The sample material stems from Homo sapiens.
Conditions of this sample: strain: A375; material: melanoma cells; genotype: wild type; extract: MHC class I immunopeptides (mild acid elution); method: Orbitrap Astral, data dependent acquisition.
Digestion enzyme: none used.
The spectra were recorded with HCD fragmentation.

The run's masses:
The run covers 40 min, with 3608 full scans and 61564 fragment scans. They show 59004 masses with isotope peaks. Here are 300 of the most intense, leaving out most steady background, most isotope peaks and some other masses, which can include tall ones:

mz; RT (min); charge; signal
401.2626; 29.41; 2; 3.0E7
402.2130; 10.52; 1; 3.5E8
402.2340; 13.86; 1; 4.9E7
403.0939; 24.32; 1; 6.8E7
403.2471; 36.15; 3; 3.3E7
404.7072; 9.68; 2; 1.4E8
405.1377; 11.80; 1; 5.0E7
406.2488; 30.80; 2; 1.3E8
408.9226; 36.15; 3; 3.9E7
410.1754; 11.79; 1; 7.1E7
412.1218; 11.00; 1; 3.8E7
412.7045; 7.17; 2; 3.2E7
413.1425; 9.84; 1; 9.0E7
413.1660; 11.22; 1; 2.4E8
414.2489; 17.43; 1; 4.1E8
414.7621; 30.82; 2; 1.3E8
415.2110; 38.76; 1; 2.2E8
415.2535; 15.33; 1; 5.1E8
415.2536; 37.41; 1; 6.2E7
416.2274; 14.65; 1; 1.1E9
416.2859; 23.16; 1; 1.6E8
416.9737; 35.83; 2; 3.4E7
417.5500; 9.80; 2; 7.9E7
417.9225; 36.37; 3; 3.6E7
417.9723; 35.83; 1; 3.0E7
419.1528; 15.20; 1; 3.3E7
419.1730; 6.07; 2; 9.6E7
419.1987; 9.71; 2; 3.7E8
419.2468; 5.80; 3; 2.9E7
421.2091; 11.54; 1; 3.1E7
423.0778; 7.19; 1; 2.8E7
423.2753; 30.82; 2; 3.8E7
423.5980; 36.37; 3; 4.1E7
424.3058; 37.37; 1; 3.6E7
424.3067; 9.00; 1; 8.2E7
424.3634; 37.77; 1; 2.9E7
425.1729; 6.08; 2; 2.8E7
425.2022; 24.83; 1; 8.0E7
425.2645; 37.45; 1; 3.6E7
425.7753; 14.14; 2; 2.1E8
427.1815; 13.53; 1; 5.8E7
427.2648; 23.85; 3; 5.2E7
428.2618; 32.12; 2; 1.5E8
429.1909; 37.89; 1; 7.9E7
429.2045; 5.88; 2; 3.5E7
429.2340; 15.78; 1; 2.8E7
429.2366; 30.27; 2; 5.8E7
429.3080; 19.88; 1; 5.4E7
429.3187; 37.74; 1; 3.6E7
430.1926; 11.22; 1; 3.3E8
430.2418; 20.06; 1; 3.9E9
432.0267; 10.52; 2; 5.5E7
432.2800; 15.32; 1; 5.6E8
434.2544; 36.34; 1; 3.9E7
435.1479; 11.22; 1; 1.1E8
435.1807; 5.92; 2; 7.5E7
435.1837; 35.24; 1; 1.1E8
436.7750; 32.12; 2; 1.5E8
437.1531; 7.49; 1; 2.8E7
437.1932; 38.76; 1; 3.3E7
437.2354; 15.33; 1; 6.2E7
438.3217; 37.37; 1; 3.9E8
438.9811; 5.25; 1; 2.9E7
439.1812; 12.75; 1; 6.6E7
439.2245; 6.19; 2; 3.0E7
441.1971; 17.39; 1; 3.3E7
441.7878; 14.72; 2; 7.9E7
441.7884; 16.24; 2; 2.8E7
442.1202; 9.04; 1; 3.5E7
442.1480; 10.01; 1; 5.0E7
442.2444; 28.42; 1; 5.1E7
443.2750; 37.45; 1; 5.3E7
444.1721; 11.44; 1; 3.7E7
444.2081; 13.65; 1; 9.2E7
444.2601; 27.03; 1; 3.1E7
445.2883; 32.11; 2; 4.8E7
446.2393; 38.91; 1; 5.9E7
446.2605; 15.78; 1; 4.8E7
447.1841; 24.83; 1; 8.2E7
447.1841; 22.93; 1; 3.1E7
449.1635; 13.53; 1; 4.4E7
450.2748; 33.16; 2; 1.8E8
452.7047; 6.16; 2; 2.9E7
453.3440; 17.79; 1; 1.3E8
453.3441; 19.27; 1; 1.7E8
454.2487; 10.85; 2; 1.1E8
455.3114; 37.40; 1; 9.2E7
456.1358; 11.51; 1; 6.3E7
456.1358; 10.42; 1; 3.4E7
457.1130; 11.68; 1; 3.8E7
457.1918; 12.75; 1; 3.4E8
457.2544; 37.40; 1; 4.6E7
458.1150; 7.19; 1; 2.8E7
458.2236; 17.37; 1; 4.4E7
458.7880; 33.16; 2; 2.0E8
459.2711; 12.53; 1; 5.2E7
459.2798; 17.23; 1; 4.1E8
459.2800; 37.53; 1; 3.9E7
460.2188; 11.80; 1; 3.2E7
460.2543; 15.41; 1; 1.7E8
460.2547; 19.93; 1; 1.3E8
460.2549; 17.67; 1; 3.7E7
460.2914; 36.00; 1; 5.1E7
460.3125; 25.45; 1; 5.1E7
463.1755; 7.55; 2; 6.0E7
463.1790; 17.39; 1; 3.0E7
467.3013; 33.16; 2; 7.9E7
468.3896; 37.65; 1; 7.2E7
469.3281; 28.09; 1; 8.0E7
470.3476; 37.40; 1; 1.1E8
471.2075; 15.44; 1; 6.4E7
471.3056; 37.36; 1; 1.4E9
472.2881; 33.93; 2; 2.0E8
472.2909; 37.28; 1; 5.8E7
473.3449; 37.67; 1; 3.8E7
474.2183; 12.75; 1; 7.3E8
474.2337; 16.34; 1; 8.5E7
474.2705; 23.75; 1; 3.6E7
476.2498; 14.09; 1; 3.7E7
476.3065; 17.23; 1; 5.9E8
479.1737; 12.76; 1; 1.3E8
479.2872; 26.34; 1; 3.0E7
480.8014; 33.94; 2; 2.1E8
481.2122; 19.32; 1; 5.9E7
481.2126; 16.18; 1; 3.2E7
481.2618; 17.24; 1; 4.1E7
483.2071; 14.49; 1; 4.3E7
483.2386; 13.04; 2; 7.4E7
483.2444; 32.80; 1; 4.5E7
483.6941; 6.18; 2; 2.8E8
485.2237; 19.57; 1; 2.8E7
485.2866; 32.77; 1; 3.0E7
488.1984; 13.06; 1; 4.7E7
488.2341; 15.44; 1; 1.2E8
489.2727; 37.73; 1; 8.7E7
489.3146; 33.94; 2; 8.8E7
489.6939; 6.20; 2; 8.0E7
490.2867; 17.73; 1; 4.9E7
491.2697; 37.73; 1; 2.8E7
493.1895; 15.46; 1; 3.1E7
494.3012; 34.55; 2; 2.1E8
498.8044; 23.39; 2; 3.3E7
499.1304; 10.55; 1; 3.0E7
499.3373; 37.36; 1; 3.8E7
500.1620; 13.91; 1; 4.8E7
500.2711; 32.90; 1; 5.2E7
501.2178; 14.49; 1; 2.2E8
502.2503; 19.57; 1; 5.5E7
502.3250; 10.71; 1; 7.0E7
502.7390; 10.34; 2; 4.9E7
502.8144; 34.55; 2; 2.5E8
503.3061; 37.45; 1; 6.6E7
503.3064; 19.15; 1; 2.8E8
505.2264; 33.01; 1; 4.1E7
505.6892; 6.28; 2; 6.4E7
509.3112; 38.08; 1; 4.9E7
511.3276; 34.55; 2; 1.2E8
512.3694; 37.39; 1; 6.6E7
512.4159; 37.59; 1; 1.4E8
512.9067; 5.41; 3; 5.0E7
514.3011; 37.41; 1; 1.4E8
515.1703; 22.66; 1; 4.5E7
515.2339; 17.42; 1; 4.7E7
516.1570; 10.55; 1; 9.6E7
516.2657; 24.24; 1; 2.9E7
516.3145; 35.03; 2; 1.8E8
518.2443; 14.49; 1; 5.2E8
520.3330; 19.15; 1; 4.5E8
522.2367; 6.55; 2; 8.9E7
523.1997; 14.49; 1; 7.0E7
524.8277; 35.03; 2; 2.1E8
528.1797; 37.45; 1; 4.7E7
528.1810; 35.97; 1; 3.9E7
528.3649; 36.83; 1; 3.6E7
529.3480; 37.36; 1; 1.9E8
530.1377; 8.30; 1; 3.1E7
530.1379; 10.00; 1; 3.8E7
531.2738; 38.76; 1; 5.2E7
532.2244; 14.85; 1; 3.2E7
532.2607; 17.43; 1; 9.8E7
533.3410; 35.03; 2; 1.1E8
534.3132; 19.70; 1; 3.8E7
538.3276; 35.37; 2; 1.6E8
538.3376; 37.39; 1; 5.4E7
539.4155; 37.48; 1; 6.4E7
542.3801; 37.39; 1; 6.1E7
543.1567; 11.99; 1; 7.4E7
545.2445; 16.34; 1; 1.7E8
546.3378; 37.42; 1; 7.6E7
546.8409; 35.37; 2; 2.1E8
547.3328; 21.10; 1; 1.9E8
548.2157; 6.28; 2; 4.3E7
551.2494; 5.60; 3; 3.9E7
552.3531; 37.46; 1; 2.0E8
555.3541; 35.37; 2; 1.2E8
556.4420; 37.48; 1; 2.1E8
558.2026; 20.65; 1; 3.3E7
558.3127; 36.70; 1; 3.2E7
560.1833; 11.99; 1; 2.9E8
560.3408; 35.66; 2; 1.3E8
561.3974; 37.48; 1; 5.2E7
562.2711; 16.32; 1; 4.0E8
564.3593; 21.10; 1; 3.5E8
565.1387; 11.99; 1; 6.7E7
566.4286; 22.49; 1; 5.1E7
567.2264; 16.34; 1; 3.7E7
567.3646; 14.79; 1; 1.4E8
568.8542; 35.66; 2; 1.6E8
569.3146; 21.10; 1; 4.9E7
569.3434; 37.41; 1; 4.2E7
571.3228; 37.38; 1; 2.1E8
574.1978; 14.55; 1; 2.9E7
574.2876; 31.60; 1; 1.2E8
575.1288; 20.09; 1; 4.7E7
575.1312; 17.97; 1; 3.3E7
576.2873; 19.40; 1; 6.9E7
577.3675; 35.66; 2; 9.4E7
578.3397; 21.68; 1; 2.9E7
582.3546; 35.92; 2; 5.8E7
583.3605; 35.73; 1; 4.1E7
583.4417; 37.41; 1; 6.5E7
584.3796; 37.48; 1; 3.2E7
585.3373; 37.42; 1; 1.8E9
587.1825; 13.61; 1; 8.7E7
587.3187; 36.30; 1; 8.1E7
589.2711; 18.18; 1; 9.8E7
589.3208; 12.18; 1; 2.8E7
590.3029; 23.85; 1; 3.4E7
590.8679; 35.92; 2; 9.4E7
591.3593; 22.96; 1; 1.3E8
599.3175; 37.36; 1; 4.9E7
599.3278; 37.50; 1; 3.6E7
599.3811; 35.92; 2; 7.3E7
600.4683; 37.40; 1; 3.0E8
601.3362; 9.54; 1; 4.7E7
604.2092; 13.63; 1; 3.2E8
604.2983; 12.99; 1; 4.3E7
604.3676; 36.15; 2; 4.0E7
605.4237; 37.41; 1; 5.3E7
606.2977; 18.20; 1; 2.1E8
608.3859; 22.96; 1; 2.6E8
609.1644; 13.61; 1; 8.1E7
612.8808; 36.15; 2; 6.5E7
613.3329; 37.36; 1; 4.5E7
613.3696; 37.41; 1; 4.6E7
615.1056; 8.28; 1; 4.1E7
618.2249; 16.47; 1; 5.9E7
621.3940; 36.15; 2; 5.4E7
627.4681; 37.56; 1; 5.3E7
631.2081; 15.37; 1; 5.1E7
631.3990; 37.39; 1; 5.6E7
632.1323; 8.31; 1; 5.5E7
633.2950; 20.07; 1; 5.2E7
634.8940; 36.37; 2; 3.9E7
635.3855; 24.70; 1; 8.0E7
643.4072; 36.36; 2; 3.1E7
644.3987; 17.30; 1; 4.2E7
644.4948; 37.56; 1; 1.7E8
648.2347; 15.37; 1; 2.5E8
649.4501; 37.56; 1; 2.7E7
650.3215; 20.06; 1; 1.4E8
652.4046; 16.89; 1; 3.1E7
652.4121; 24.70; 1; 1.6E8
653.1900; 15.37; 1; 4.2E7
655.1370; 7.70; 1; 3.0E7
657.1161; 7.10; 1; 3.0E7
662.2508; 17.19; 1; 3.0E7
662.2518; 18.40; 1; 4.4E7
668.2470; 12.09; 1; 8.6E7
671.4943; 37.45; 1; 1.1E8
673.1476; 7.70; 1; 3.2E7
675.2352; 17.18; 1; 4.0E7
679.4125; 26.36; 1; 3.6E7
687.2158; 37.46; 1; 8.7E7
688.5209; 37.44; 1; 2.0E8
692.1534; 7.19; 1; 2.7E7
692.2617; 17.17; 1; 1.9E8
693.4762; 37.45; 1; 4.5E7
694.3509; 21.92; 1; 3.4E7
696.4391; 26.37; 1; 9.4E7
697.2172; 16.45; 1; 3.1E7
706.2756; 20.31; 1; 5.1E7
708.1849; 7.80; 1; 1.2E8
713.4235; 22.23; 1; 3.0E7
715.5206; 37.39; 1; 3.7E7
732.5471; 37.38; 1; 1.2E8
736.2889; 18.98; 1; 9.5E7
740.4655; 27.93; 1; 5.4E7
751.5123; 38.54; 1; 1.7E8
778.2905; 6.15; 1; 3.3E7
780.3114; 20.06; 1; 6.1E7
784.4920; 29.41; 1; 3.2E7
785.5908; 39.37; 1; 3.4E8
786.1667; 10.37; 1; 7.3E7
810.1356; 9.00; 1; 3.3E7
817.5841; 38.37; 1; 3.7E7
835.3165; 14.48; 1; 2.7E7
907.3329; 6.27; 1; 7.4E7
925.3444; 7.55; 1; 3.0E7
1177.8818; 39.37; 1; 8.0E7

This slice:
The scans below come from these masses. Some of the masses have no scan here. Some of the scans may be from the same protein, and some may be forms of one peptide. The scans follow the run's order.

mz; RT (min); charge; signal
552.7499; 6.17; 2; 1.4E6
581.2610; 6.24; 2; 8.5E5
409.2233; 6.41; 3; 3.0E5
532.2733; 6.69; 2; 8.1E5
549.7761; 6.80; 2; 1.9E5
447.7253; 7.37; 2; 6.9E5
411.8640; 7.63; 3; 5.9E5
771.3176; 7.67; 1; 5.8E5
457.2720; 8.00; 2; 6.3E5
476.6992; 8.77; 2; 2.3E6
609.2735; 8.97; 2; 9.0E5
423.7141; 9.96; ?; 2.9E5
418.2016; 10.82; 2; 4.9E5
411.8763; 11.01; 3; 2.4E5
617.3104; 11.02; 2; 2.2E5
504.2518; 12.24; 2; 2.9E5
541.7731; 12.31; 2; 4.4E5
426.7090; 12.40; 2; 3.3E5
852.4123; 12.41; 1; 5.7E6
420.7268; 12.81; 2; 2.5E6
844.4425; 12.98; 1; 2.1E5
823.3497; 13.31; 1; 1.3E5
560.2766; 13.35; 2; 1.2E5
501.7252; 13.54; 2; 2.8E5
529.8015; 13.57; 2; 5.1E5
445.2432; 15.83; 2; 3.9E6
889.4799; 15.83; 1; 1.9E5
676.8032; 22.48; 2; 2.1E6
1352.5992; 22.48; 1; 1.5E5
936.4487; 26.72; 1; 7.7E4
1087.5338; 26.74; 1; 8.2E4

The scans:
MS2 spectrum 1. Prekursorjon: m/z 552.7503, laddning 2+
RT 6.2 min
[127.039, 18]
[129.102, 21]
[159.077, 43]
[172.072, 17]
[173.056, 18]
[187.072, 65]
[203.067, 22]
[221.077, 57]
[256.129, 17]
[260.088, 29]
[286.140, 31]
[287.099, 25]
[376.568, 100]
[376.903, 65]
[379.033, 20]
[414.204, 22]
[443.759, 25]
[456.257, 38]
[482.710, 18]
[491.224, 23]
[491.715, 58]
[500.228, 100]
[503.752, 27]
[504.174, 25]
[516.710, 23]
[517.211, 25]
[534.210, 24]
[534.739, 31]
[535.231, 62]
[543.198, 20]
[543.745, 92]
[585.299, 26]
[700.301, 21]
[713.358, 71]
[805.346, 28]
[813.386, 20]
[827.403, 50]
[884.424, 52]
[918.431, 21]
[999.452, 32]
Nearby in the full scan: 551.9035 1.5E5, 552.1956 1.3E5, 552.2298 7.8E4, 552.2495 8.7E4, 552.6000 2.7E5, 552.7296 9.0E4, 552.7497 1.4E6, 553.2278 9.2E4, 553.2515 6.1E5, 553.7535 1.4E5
First choice: GEIREQNGDS
Assignment confidence: very strong, 99%
Peak identities: 500.228 (b9++), 543.745 (prec-H2O++), 713.358 (b6+), 187.072 (b2+), 491.715 (b9-NH3++), 221.077 (y2+), 884.424 (b8+), 827.403 (b7+), 159.077 (a2+), 456.257 (b4+), 999.452 (b9+), 260.088 (y3-H2O+), 805.346 (y7+), 585.299 (b5+), 287.099 (int(NGD)), 491.224 (b9-H2O++), 203.067 (y2-H2O+), 414.204 (b7++), 918.431 (y8+), 173.056 (int(GD)), 172.072 (int(NG))

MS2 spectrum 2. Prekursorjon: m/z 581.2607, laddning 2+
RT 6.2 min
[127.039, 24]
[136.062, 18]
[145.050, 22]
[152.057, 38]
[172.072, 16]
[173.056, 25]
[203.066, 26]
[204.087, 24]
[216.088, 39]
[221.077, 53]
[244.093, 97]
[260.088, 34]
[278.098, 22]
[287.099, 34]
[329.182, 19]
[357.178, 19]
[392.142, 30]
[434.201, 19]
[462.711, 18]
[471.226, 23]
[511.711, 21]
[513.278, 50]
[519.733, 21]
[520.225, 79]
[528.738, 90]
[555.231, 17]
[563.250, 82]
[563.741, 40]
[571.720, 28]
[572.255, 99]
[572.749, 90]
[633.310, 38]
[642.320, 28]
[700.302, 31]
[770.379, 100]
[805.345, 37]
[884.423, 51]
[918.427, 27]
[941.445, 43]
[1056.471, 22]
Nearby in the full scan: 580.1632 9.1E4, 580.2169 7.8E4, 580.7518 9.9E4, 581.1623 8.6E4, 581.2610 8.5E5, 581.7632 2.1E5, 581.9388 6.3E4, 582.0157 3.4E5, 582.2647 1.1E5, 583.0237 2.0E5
Compared with scan 1, the neutral mass is about 57.02 Da heavier. Recurring here: that scan's y2+, y7+ and y8+. Moved by the same mass: scan 1's b2+ to 244.093 (b3+ here), b4+ to 513.278 (b5+ here), b5+ to 642.320 (b6+ here), b6+ to 770.379 (b7+ here), b7+ to 884.423 (b8+ here).
First choice: GGEIREQNGDS
Assignment confidence: very strong, 99%
Peak identities: 770.379 (b7+), 572.255 (prec-H2O++), 244.093 (b3+), 572.749 (prec-NH3++), 528.738 (b10++), 520.225 (b10-NH3++), 221.077 (y2+), 884.423 (b8+), 513.278 (b5+), 941.445 (b9+), 805.345 (y7+), 287.099 (int(NGD)), 260.088 (y3-H2O+), 392.142 (y4+), 642.320 (b6+), 918.427 (y8+), 203.066 (y2-H2O+), 173.056 (int(GD)), 471.226 (b9++), 1056.471 (b10+), 278.098 (y3+), 519.733 (b10-H2O++), 329.182 (a4+), 434.201 (b8-NH3++), 357.178 (b4+), 462.711 (b9-NH3++), 172.072 (int(NG))

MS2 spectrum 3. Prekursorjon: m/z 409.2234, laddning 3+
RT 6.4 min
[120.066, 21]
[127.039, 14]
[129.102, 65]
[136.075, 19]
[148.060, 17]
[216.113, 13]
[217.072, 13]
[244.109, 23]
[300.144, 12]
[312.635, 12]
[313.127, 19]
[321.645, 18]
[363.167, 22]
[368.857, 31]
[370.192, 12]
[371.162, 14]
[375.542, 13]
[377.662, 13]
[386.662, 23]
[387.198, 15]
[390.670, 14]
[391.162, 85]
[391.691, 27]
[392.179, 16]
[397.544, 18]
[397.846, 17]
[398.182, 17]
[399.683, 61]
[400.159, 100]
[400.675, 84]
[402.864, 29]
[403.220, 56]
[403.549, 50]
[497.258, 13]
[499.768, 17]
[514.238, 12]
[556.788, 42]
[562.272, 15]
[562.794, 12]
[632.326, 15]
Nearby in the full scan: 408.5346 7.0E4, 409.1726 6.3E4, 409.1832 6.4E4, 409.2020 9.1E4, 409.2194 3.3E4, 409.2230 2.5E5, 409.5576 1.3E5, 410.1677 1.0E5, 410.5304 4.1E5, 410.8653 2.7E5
First choice: LNKHEENLKT
Assignment confidence: strong, 90%
Peak identities: 403.220 (prec-H2O+++), 403.549 (prec-NH3+++), 556.788 (y9++), 120.066 (y1+), 499.768 (y8++)

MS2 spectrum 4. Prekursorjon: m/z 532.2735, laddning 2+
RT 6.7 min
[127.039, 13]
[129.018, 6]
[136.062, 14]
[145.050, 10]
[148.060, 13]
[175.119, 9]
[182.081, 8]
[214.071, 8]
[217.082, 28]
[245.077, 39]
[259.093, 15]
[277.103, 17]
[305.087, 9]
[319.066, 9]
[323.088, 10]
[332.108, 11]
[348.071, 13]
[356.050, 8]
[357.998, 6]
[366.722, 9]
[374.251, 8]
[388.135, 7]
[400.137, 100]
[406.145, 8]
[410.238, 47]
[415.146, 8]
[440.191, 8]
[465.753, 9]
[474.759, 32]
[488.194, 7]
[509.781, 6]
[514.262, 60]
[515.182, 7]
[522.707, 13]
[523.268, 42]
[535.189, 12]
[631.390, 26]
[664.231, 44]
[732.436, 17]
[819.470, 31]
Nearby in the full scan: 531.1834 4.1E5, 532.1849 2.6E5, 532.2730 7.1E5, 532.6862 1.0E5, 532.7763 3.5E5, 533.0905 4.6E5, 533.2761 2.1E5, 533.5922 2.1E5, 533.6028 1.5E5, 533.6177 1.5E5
First choice: DESTGSIAKR
Assignment confidence: strong, 95%
Other contenders: DESTSKQIR (very weak, 5%)
The fragments do not clearly separate these candidates.
Peak identities for the leading candidate: 410.238 (y8++), 523.268 (prec-H2O++), 245.077 (b2+), 474.759 (y9++), 819.470 (y8+), 217.082 (a2+), 631.390 (y6+), 732.436 (y7+), 332.108 (b3+), 465.753 (y9-H2O++), 175.119 (y1+), 366.722 (y7++), 374.251 (y3+), 415.146 (b4-H2O+)

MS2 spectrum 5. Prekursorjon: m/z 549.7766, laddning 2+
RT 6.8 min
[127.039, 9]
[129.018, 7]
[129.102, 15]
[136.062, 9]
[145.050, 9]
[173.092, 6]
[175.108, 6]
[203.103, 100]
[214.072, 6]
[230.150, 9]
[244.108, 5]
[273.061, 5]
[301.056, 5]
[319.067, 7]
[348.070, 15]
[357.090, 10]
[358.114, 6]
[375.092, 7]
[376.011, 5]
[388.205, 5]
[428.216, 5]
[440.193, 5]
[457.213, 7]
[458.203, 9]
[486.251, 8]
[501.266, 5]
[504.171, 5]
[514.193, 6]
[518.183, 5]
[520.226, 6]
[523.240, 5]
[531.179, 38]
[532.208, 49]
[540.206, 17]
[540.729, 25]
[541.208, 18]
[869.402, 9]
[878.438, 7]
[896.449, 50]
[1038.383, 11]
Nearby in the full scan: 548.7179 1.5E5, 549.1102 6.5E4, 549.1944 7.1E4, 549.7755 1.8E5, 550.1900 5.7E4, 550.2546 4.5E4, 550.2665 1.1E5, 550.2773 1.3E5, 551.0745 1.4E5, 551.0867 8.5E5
First choice: TKPQESPGAPS
Assignment confidence: strong, 90%
Peak identities: 203.103 (y2+), 896.449 (b9+), 869.402 (y9+), 230.150 (b2+), 878.438 (b9-H2O+), 428.216 (y5+)

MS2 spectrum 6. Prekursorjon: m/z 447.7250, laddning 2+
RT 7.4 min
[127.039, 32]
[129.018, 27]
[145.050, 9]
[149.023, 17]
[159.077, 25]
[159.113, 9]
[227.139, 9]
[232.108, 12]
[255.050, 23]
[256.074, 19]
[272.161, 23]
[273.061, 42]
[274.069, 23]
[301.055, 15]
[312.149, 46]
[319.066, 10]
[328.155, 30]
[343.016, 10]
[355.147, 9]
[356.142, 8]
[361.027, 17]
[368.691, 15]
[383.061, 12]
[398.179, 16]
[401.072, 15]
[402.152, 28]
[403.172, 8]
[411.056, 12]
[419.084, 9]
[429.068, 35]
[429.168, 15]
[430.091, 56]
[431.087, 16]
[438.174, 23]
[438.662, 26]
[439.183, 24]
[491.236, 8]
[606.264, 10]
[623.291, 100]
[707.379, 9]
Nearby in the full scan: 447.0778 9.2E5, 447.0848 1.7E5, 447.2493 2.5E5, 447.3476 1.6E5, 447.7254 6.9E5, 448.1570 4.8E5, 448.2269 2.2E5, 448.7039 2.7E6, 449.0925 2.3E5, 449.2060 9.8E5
First choice: TGLPQHQN
Assignment confidence: strong, 90%
Peak identities: 623.291 (y5+), 312.149 (y5++), 159.077 (b2+), 272.161 (b3+), 398.179 (y3+), 368.691 (y6++), 606.264 (y5-NH3+), 491.236 (int(PQHQ))

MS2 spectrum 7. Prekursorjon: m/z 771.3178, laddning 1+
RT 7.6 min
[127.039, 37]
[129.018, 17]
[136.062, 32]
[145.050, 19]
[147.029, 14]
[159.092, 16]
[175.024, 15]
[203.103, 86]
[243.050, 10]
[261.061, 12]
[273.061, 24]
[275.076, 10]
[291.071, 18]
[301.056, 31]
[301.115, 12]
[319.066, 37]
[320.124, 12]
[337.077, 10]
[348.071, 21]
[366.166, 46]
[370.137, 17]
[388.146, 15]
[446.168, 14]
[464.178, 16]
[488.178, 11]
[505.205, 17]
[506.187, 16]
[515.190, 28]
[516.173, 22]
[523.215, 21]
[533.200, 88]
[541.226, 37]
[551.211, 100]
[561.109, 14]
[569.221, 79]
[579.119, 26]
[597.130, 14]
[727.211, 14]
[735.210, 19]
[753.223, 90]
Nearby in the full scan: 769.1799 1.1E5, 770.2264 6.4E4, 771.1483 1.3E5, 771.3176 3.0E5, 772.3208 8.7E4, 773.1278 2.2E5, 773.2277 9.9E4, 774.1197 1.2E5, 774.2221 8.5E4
First choice: SSGSSYPS
Assignment confidence: strong, 85%
Peak identities: 551.211 (b6-H2O+), 203.103 (y2+), 569.221 (b6+), 366.166 (y3+), 541.226 (a6+), 388.146 (b5-H2O+), 301.115 (b4-H2O+)

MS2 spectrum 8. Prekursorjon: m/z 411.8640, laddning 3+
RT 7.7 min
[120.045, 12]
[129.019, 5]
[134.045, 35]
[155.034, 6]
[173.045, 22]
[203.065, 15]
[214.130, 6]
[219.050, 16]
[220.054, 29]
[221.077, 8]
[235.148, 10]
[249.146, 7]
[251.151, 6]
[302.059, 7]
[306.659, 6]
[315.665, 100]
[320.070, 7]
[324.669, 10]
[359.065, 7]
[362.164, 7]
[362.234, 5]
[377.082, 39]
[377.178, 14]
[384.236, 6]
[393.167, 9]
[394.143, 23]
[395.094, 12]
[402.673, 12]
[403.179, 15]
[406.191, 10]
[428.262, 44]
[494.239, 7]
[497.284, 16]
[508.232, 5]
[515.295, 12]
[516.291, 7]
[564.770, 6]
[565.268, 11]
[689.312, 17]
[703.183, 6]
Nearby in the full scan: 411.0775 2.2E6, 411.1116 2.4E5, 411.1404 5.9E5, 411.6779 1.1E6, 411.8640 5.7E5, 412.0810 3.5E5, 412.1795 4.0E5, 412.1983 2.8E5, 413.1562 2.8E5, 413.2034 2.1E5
First choice: LHQDVHHFNS
Assignment confidence: strong, 90%
Peak identities: 203.065 (y2-NH3+), 406.191 (prec-NH3+++), 494.239 (b4+), 362.164 (y6-NH3++), 251.151 (b2+), 564.770 (b9++)

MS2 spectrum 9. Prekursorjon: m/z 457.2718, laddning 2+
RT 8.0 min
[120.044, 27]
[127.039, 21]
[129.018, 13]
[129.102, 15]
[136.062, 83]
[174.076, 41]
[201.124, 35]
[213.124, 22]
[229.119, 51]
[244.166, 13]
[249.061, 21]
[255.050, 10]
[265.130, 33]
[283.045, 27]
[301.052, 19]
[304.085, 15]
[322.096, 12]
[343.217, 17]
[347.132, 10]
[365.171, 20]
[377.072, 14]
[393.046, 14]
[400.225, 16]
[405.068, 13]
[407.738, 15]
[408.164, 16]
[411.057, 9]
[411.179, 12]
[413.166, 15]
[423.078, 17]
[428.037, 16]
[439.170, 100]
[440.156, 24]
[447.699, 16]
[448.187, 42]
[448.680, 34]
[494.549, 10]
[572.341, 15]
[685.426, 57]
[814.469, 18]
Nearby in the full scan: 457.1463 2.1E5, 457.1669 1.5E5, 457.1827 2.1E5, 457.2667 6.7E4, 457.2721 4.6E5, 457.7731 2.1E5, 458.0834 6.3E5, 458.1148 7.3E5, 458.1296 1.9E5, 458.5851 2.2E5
First choice: VEIEKAPK
Assignment confidence: strong, 95%
Peak identities: 685.426 (y6+), 229.119 (b2+), 201.124 (a2+), 814.469 (y7+), 343.217 (y6++), 129.102 (y1-H2O+), 407.738 (y7++), 572.341 (y5+), 244.166 (y2+)

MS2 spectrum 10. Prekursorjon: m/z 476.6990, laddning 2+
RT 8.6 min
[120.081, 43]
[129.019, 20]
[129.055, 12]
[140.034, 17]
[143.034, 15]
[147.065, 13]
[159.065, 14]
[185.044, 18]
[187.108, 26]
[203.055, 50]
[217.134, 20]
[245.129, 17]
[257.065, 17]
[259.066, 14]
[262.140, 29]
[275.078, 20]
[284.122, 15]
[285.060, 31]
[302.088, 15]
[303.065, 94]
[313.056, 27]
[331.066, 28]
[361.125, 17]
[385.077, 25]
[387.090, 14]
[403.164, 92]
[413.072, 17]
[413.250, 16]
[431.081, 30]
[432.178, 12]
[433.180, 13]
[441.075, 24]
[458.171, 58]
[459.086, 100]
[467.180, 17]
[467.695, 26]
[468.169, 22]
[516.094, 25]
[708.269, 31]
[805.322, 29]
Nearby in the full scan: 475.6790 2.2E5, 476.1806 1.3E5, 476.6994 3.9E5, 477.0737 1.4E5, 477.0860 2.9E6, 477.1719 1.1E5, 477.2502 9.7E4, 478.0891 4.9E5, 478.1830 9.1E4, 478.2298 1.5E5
First choice: FPTDDDDK
Assignment confidence: strong, 90%
Peak identities: 403.164 (y7++), 120.081 (imm F), 708.269 (y6+), 805.322 (y7+), 262.140 (y2+), 467.695 (prec-H2O++), 217.134 (a2+), 245.129 (b2+)

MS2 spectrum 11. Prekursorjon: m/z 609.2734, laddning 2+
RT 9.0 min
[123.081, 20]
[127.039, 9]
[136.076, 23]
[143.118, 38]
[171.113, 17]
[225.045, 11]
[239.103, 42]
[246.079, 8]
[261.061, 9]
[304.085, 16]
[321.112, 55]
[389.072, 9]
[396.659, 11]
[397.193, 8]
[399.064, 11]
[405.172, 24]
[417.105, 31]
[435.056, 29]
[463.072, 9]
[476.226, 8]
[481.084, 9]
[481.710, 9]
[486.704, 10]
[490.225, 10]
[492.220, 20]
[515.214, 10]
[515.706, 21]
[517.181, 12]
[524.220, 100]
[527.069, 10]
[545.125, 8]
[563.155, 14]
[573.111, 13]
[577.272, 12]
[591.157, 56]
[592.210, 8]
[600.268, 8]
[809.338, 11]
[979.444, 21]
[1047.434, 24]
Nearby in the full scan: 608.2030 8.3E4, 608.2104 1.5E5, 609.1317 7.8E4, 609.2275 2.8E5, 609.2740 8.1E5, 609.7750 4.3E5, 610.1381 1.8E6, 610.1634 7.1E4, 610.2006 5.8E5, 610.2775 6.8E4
First choice: GLPQHQNGM[Oxidation]YG
Assignment confidence: weak, 60%
Peak identities: 524.220 (y9++), 239.103 (y2+), 143.118 (a2+), 1047.434 (y9+), 136.076 (imm Y), 979.444 (b9+), 515.706 (y9-NH3++), 492.220 (y9-CH4SO++), 171.113 (b2+), 577.272 (prec-CH4SO++), 490.225 (b9++), 481.710 (b9-NH3++), 600.268 (prec-H2O++)

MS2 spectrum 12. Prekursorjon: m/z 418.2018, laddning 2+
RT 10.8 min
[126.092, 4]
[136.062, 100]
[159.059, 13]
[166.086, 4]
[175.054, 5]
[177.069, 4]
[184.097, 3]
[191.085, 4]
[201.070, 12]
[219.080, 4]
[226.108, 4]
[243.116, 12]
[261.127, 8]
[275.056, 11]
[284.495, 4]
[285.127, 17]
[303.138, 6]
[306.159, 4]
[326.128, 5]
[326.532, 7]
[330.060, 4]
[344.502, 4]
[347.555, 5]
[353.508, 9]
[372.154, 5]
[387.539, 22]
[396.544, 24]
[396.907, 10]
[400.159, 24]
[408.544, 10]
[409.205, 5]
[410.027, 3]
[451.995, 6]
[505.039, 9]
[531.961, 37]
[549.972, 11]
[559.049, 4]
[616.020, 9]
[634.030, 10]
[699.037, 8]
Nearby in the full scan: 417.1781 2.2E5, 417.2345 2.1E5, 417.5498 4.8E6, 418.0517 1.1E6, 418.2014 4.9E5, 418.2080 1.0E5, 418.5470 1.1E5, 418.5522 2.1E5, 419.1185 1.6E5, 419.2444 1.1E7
First choice: PDVDVHGP
Assignment confidence: weak, 50%
Peak identities: nothing assigned

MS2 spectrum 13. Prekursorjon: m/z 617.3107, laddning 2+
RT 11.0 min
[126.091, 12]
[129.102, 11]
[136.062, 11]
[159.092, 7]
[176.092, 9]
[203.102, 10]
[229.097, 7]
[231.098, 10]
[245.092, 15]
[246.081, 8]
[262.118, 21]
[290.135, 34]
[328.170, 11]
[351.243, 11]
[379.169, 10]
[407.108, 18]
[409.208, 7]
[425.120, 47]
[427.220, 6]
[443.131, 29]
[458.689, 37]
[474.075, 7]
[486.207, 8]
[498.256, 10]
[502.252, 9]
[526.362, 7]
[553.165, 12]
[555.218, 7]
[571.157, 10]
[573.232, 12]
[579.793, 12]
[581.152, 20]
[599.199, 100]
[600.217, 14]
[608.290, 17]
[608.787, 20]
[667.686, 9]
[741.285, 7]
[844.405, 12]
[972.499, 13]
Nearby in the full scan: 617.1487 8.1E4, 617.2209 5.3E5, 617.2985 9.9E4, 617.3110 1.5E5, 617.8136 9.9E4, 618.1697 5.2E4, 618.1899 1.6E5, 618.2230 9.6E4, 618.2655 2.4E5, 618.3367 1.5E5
First choice: TEEEKNIKWG
Assignment confidence: strong, 90%
Peak identities: 262.118 (y2+), 972.499 (b8+), 844.405 (b7+), 579.793 (b9++), 203.102 (a2+), 231.098 (b2+), 159.092 (imm W)

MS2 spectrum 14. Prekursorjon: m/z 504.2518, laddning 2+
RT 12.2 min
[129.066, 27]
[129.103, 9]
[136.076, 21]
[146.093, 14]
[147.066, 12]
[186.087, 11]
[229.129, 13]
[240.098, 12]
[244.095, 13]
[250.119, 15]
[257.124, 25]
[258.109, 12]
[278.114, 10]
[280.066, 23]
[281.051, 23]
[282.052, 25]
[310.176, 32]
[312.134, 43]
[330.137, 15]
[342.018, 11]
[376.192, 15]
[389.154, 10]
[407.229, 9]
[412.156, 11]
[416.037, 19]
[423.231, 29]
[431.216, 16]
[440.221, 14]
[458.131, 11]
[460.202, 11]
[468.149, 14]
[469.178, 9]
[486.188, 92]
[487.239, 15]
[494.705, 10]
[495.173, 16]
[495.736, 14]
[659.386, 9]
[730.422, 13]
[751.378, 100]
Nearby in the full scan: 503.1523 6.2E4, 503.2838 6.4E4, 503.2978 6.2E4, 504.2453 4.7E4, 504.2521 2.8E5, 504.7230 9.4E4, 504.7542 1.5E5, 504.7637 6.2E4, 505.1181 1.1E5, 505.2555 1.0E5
First choice: AGQPTGWYK
Assignment confidence: strong, 90%
Peak identities: 751.378 (y6+), 310.176 (y2+), 129.066 (b2+), 257.124 (b3+), 136.076 (imm Y), 431.216 (y7-H2O++), 376.192 (y6++), 440.221 (y7++), 495.736 (prec-NH3++), 229.129 (a3+), 240.098 (b3-NH3+), 129.103 (y1-H2O+)

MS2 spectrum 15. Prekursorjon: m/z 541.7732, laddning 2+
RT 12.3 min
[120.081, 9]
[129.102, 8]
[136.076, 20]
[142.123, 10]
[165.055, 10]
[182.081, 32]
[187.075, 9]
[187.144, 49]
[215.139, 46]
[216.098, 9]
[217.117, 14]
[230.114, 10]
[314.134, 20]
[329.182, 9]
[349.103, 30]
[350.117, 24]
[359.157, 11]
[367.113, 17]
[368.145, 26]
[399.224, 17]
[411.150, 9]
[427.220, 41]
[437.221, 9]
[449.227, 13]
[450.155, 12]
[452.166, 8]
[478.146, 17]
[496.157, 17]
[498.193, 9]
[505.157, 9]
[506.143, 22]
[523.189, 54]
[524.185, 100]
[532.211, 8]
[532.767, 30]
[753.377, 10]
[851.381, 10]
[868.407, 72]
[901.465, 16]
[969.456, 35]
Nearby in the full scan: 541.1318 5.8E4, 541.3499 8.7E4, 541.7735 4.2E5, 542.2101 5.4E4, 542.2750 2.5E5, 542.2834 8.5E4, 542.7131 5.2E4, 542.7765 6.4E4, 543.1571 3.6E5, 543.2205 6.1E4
First choice: LTDDKLSQY
Assignment confidence: very strong, 99%
Peak identities: 868.407 (y7+), 187.144 (a2+), 215.139 (b2+), 969.456 (y8+), 182.081 (y1+), 532.767 (prec-H2O++), 136.076 (imm Y), 901.465 (b8+), 359.157 (int(DDK)), 851.381 (y7-NH3+), 753.377 (y6+), 329.182 (int(LSQ))

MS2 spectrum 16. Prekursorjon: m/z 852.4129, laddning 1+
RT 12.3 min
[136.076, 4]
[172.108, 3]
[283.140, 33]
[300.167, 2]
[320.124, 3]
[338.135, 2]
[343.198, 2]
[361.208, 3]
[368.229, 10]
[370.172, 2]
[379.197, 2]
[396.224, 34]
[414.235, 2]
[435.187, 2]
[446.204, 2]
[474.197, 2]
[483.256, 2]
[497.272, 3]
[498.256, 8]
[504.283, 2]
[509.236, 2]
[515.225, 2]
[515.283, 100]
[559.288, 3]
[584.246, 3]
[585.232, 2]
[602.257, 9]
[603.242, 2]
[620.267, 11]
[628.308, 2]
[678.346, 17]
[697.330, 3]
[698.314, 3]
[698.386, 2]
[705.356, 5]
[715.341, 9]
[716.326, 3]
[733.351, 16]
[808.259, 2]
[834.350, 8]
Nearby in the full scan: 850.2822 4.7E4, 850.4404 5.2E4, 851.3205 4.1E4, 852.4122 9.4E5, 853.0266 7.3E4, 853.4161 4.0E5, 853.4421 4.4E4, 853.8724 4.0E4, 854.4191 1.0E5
First choice: SSYPGQIT
Assignment confidence: very strong, 99%
Peak identities: 515.283 (y5+), 396.224 (int(PGQI)), 283.140 (int(PGQ)), 678.346 (y6+), 733.351 (b7+), 620.267 (b6+), 602.257 (b6-H2O+), 715.341 (b7-H2O+), 498.256 (y5-NH3+), 705.356 (a7+), 136.076 (imm Y), 497.272 (y5-H2O+), 361.208 (y3+), 716.326 (b7-NH3+), 446.204 (int(YPGQ)), 343.198 (y3-H2O+), 338.135 (b3+), 435.187 (b4+), 603.242 (b6-NH3+), 474.197 (b5-H2O+)

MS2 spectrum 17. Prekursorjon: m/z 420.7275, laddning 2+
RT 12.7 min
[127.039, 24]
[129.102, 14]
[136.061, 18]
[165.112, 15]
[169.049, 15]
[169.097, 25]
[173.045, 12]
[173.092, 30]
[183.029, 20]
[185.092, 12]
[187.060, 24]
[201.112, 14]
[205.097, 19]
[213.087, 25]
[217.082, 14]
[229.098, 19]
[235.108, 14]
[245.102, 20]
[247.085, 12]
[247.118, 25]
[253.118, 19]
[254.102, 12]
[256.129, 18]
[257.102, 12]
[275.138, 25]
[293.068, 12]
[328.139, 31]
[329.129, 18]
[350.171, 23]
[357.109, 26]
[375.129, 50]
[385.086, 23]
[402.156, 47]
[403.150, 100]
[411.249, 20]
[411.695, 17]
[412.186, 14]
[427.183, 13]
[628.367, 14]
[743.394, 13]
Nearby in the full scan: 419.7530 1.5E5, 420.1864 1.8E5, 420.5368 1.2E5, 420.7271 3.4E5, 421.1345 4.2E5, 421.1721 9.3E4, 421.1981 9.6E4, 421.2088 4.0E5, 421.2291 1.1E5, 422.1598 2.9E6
First choice: PDVDIKGP
Assignment confidence: strong, 90%
Peak identities: 173.092 (y2+), 213.087 (b2+), 628.367 (y6+), 743.394 (y7+), 427.183 (b4+), 185.092 (a2+)

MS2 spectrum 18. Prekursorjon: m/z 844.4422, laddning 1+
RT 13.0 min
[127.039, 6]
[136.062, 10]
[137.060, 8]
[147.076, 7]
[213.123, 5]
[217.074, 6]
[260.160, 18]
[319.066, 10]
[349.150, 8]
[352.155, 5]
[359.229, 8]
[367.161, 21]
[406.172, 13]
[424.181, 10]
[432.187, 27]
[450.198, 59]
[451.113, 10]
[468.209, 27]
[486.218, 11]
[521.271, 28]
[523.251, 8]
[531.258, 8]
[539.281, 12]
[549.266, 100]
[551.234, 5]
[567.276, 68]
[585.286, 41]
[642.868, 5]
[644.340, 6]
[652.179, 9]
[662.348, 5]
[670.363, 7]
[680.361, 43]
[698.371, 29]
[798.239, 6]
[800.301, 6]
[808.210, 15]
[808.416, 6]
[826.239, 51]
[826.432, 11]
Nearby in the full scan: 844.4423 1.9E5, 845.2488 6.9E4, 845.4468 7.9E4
First choice: EPGTTVLQ
Assignment confidence: strong, 90%
Peak identities: 567.276 (b6-H2O+), 680.361 (b7-H2O+), 585.286 (b6+), 698.371 (b7+), 468.209 (b5-H2O+), 367.161 (b4-H2O+), 260.160 (y2+), 826.432 (prec-H2O+), 486.218 (b5+), 359.229 (y3+), 147.076 (y1+)

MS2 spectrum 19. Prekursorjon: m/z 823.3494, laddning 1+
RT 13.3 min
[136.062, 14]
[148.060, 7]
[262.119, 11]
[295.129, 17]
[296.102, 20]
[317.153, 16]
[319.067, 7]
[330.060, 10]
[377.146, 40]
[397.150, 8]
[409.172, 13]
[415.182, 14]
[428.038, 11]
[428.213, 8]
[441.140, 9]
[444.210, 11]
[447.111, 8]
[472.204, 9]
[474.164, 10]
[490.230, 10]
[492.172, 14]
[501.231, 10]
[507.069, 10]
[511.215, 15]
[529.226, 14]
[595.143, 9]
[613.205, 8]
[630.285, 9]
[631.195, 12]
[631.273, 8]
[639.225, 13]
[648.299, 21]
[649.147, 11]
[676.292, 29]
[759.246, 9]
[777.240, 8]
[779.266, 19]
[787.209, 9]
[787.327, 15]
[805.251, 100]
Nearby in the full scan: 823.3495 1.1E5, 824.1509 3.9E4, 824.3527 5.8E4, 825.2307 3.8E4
First choice: LADDGGFE
Assignment confidence: very strong, 99%
Peak identities: 377.146 (int(DGGF)), 676.292 (b7+), 648.299 (a7+), 295.129 (y2+), 511.215 (b6-H2O+), 415.182 (b4+), 529.226 (b6+), 409.172 (y4+), 639.225 (y6+), 262.119 (int(GGF)), 444.210 (a5+), 501.231 (a6+), 472.204 (b5+), 148.060 (y1+)

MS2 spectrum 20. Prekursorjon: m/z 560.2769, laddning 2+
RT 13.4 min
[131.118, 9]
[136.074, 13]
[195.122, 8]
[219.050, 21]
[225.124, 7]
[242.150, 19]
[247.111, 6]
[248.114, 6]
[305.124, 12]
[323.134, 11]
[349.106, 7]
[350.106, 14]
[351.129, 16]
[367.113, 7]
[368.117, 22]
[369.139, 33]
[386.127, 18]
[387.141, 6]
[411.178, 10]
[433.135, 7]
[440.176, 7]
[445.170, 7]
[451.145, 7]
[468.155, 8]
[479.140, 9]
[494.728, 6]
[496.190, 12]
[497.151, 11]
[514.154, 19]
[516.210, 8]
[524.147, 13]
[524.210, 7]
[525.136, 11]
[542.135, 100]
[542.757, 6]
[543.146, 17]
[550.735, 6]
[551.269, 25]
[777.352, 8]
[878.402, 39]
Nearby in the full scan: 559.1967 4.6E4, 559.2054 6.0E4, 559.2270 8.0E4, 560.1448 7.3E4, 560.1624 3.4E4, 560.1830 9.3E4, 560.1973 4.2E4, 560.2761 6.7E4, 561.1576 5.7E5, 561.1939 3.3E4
First choice: LQTQDDRPF
Assignment confidence: strong, 90%
Peak identities: 878.402 (y7+), 551.269 (prec-H2O++), 242.150 (b2+), 777.352 (y6+), 225.124 (b2-NH3+), 494.728 (y8-H2O++)

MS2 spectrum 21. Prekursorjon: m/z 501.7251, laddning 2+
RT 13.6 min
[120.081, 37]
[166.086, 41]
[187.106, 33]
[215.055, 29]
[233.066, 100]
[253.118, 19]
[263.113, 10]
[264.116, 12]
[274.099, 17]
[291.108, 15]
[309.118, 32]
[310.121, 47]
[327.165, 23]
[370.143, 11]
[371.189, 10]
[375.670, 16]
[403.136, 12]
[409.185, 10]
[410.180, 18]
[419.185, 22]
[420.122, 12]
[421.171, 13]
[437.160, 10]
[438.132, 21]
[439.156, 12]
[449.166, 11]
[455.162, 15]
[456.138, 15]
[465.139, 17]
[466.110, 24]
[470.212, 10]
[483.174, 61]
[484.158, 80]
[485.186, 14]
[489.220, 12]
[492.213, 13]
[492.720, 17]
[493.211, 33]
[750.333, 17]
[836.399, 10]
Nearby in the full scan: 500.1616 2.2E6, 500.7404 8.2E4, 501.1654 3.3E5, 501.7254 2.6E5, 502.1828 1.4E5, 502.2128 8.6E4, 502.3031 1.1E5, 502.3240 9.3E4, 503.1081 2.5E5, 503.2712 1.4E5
First choice: DVHHFNSF
Assignment confidence: strong, 90%
Peak identities: 166.086 (y1+), 120.081 (imm F), 493.211 (prec-NH3++), 187.106 (a2+), 419.185 (b7++), 253.118 (y2+), 410.180 (b7-H2O++), 492.720 (prec-H2O++), 750.333 (b6+), 375.670 (b6++), 489.220 (b4+)

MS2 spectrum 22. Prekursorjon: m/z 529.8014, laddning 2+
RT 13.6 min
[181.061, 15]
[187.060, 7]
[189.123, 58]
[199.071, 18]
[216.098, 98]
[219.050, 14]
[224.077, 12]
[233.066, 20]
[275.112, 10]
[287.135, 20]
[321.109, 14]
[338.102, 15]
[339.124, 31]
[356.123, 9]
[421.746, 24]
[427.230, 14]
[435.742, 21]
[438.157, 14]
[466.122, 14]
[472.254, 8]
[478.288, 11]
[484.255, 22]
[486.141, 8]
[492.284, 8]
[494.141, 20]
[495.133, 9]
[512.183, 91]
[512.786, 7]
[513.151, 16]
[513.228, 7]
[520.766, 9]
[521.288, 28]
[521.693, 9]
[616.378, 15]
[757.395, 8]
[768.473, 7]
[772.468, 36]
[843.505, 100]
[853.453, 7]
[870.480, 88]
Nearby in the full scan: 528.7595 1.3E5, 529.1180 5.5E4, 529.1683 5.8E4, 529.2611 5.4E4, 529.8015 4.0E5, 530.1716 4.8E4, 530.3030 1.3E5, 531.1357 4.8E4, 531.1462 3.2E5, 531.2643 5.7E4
First choice: SQAGVRTGIIG
Assignment confidence: very strong, 99%
Peak identities: 843.505 (y9+), 216.098 (b2+), 870.480 (b9+), 189.123 (y2+), 772.468 (y8+), 521.288 (prec-NH3++), 435.742 (b9++), 287.135 (b3+), 199.071 (b2-NH3+), 616.378 (y6+), 427.230 (b9-NH3++), 492.284 (b10++), 757.395 (b8+), 853.453 (b9-NH3+)

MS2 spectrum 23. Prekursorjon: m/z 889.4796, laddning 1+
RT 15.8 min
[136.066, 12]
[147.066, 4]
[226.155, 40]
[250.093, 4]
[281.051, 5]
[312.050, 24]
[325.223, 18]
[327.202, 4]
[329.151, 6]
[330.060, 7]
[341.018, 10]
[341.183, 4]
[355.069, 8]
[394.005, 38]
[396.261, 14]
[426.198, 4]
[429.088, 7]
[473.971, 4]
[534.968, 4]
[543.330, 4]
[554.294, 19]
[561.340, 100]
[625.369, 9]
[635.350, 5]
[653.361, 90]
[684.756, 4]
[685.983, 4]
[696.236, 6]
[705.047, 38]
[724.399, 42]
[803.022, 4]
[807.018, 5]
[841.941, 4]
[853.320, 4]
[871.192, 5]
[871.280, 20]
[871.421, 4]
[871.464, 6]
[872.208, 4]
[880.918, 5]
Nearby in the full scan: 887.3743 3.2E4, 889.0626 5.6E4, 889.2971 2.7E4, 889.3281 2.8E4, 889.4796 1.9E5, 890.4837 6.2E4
First choice: AAADPKVAF
Assignment confidence: very strong, 99%
Peak identities: 561.340 (y5+), 653.361 (b7+), 724.399 (b8+), 226.155 (int(PK)), 554.294 (b6+), 325.223 (int(PKV)), 396.261 (int(PKVA)), 625.369 (a7+), 871.464 (prec-H2O+), 635.350 (b7-H2O+), 341.183 (int(DPK)), 426.198 (b5+)

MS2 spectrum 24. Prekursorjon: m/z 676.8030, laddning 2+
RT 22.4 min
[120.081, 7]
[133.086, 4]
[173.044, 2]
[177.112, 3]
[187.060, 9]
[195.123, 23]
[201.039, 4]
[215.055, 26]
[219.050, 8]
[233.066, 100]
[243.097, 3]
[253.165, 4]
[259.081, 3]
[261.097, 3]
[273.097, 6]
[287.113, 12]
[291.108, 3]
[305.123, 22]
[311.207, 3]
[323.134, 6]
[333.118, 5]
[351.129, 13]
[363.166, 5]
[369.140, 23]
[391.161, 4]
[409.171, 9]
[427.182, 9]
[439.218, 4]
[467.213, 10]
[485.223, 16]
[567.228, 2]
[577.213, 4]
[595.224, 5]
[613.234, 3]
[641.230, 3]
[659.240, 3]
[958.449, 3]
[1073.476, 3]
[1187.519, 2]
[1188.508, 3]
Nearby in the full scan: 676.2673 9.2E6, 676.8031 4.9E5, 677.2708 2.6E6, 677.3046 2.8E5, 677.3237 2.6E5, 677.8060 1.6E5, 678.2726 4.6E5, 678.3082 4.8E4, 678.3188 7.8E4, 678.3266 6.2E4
First choice: [Acetyl]-AETEERSLDNF
Assignment confidence: strong, 90%
Peak identities: 120.081 (imm F), 243.097 (b2+), 1073.476 (b9+), 958.449 (b8+), 1187.519 (b10+)

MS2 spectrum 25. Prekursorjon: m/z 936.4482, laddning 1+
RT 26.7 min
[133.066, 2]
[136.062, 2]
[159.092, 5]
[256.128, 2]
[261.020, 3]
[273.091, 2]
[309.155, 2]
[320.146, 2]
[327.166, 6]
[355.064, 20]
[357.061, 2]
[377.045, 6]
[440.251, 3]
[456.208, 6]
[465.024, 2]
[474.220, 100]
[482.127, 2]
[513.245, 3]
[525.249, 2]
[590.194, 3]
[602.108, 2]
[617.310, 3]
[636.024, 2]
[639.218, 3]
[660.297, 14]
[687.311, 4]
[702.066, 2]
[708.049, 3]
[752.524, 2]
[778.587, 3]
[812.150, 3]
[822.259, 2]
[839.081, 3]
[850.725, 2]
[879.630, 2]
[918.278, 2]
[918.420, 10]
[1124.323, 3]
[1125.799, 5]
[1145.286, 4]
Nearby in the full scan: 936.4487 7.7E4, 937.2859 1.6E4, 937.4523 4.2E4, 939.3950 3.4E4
First choice: LYWPGTAE
Assignment confidence: strong, 90%
Peak identities: 474.220 (y5+), 660.297 (y6+), 918.420 (prec-H2O+), 327.166 (int(PGTA)), 456.208 (y5-H2O+), 159.092 (imm W), 617.310 (b5+), 256.128 (int(PGT)), 320.146 (y3+)

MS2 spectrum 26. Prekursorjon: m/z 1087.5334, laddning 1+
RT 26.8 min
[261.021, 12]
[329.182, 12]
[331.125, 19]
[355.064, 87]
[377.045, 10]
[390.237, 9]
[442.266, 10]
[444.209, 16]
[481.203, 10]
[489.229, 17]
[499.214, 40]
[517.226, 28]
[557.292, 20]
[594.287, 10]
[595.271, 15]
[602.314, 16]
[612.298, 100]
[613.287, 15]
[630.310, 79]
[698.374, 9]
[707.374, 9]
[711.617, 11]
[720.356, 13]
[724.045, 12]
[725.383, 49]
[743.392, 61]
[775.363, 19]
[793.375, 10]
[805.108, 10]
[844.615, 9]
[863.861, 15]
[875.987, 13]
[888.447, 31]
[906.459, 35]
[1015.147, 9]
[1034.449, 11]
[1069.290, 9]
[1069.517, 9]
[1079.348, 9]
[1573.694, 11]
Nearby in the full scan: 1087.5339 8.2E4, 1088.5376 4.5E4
First choice: SVDSQILYY
Assignment confidence: very strong, 98%
Peak identities: 612.298 (b6-H2O+), 630.310 (b6+), 743.392 (b7+), 725.383 (b7-H2O+), 499.214 (b5-H2O+), 906.459 (b8+), 888.447 (b8-H2O+), 517.226 (b5+), 331.125 (int(DSQ)), 489.229 (a5+), 444.209 (int(DSQI)), 602.314 (a6+), 613.287 (b6-NH3+), 329.182 (int(SQI)), 442.266 (int(SQIL)), 1069.517 (prec-H2O+), 390.237 (int(ILY))

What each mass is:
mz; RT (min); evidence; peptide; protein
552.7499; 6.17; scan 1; GEIREQNGDS; UQCRC2
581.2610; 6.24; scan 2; GGEIREQNGDS; UQCRC2
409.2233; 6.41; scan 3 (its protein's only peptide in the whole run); LNKHEENLKT; RPL35 (rests on one peptide)
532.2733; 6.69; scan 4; DESTGSIAKR; ALDOA
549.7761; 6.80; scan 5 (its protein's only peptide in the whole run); TKPQESPGAPS; FAM162A (rests on one peptide)
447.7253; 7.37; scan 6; TGLPQHQN; SGSH
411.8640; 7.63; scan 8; LHQDVHHFNS; SGSH
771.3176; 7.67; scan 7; SSGSSYPS; Trypsin (P00761) of Sus scrofa, a contaminant
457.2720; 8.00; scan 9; VEIEKAPK; NDUFS1
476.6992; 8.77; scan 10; FPTDDDDK; Trypsin (P00761) of Sus scrofa, a contaminant
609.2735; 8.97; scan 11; GLPQHQNGM[Oxidation]YG (uncertain); SGSH, if the peptide is right
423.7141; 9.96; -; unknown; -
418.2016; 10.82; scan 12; PDVDVHGP (uncertain); AHNAK, if the peptide is right
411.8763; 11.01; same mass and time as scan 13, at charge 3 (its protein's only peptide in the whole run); TEEEKNIKWG; TUFM (rests on one peptide)
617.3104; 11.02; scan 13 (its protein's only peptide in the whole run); TEEEKNIKWG; TUFM (rests on one peptide)
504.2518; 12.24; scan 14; AGQPTGWYK; SGSH
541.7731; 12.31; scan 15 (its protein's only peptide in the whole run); LTDDKLSQY; PIK3CA (rests on one peptide)
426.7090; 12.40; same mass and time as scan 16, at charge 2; SSYPGQIT; Trypsin (P00761) of Sus scrofa, a contaminant
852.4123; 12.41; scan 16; SSYPGQIT; Trypsin (P00761) of Sus scrofa, a contaminant
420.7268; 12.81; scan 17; PDVDIKGP; AHNAK
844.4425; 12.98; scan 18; EPGTTVLQ; NDUFS1
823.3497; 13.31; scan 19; LADDGGFE; SGSH
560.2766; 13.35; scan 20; LQTQDDRPF; SGSH
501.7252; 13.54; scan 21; DVHHFNSF; SGSH
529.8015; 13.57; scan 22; SQAGVRTGIIG; SGSH
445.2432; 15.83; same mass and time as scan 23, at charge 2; AAADPKVAF; NUP50
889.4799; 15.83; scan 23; AAADPKVAF; NUP50
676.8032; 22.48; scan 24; [Acetyl]-AETEERSLDNF; CDV3
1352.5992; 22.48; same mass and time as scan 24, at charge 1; [Acetyl]-AETEERSLDNF; CDV3
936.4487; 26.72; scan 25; LYWPGTAE; SGSH
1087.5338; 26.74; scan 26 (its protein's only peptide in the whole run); SVDSQILYY; PIGS (rests on one peptide)

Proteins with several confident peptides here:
- Scans 1 and 2: 2 peptides of Cytochrome b-c1 complex subunit 2, mitochondrial (UQCRC2, P22695). These scans cover residues 255-265 of its 453 residues.
- Scans 6, 8, 14, 19, 20, 21, 22 and 25: 8 peptides of N-sulphoglucosamine sulphohydrolase (SGSH, P51688). These scans cover residues 29-36, 79-86, 91-101, 112-122, 163-171, 285-292 and 417-425 of its 502 residues. Scan 11 may belong here too.
- Scans 7, 10 and 16: 3 peptides of Trypsin (P00761, Sus scrofa), a common contaminant. These scans cover residues 1-8, 134-141 and 158-165 of its 231 residues.
- Scans 9 and 18: 2 peptides of NADH-ubiquinone oxidoreductase 75 kDa subunit, mitochondrial (NDUFS1, P28331). These scans cover residues 44-51 and 80-87 of its 727 residues.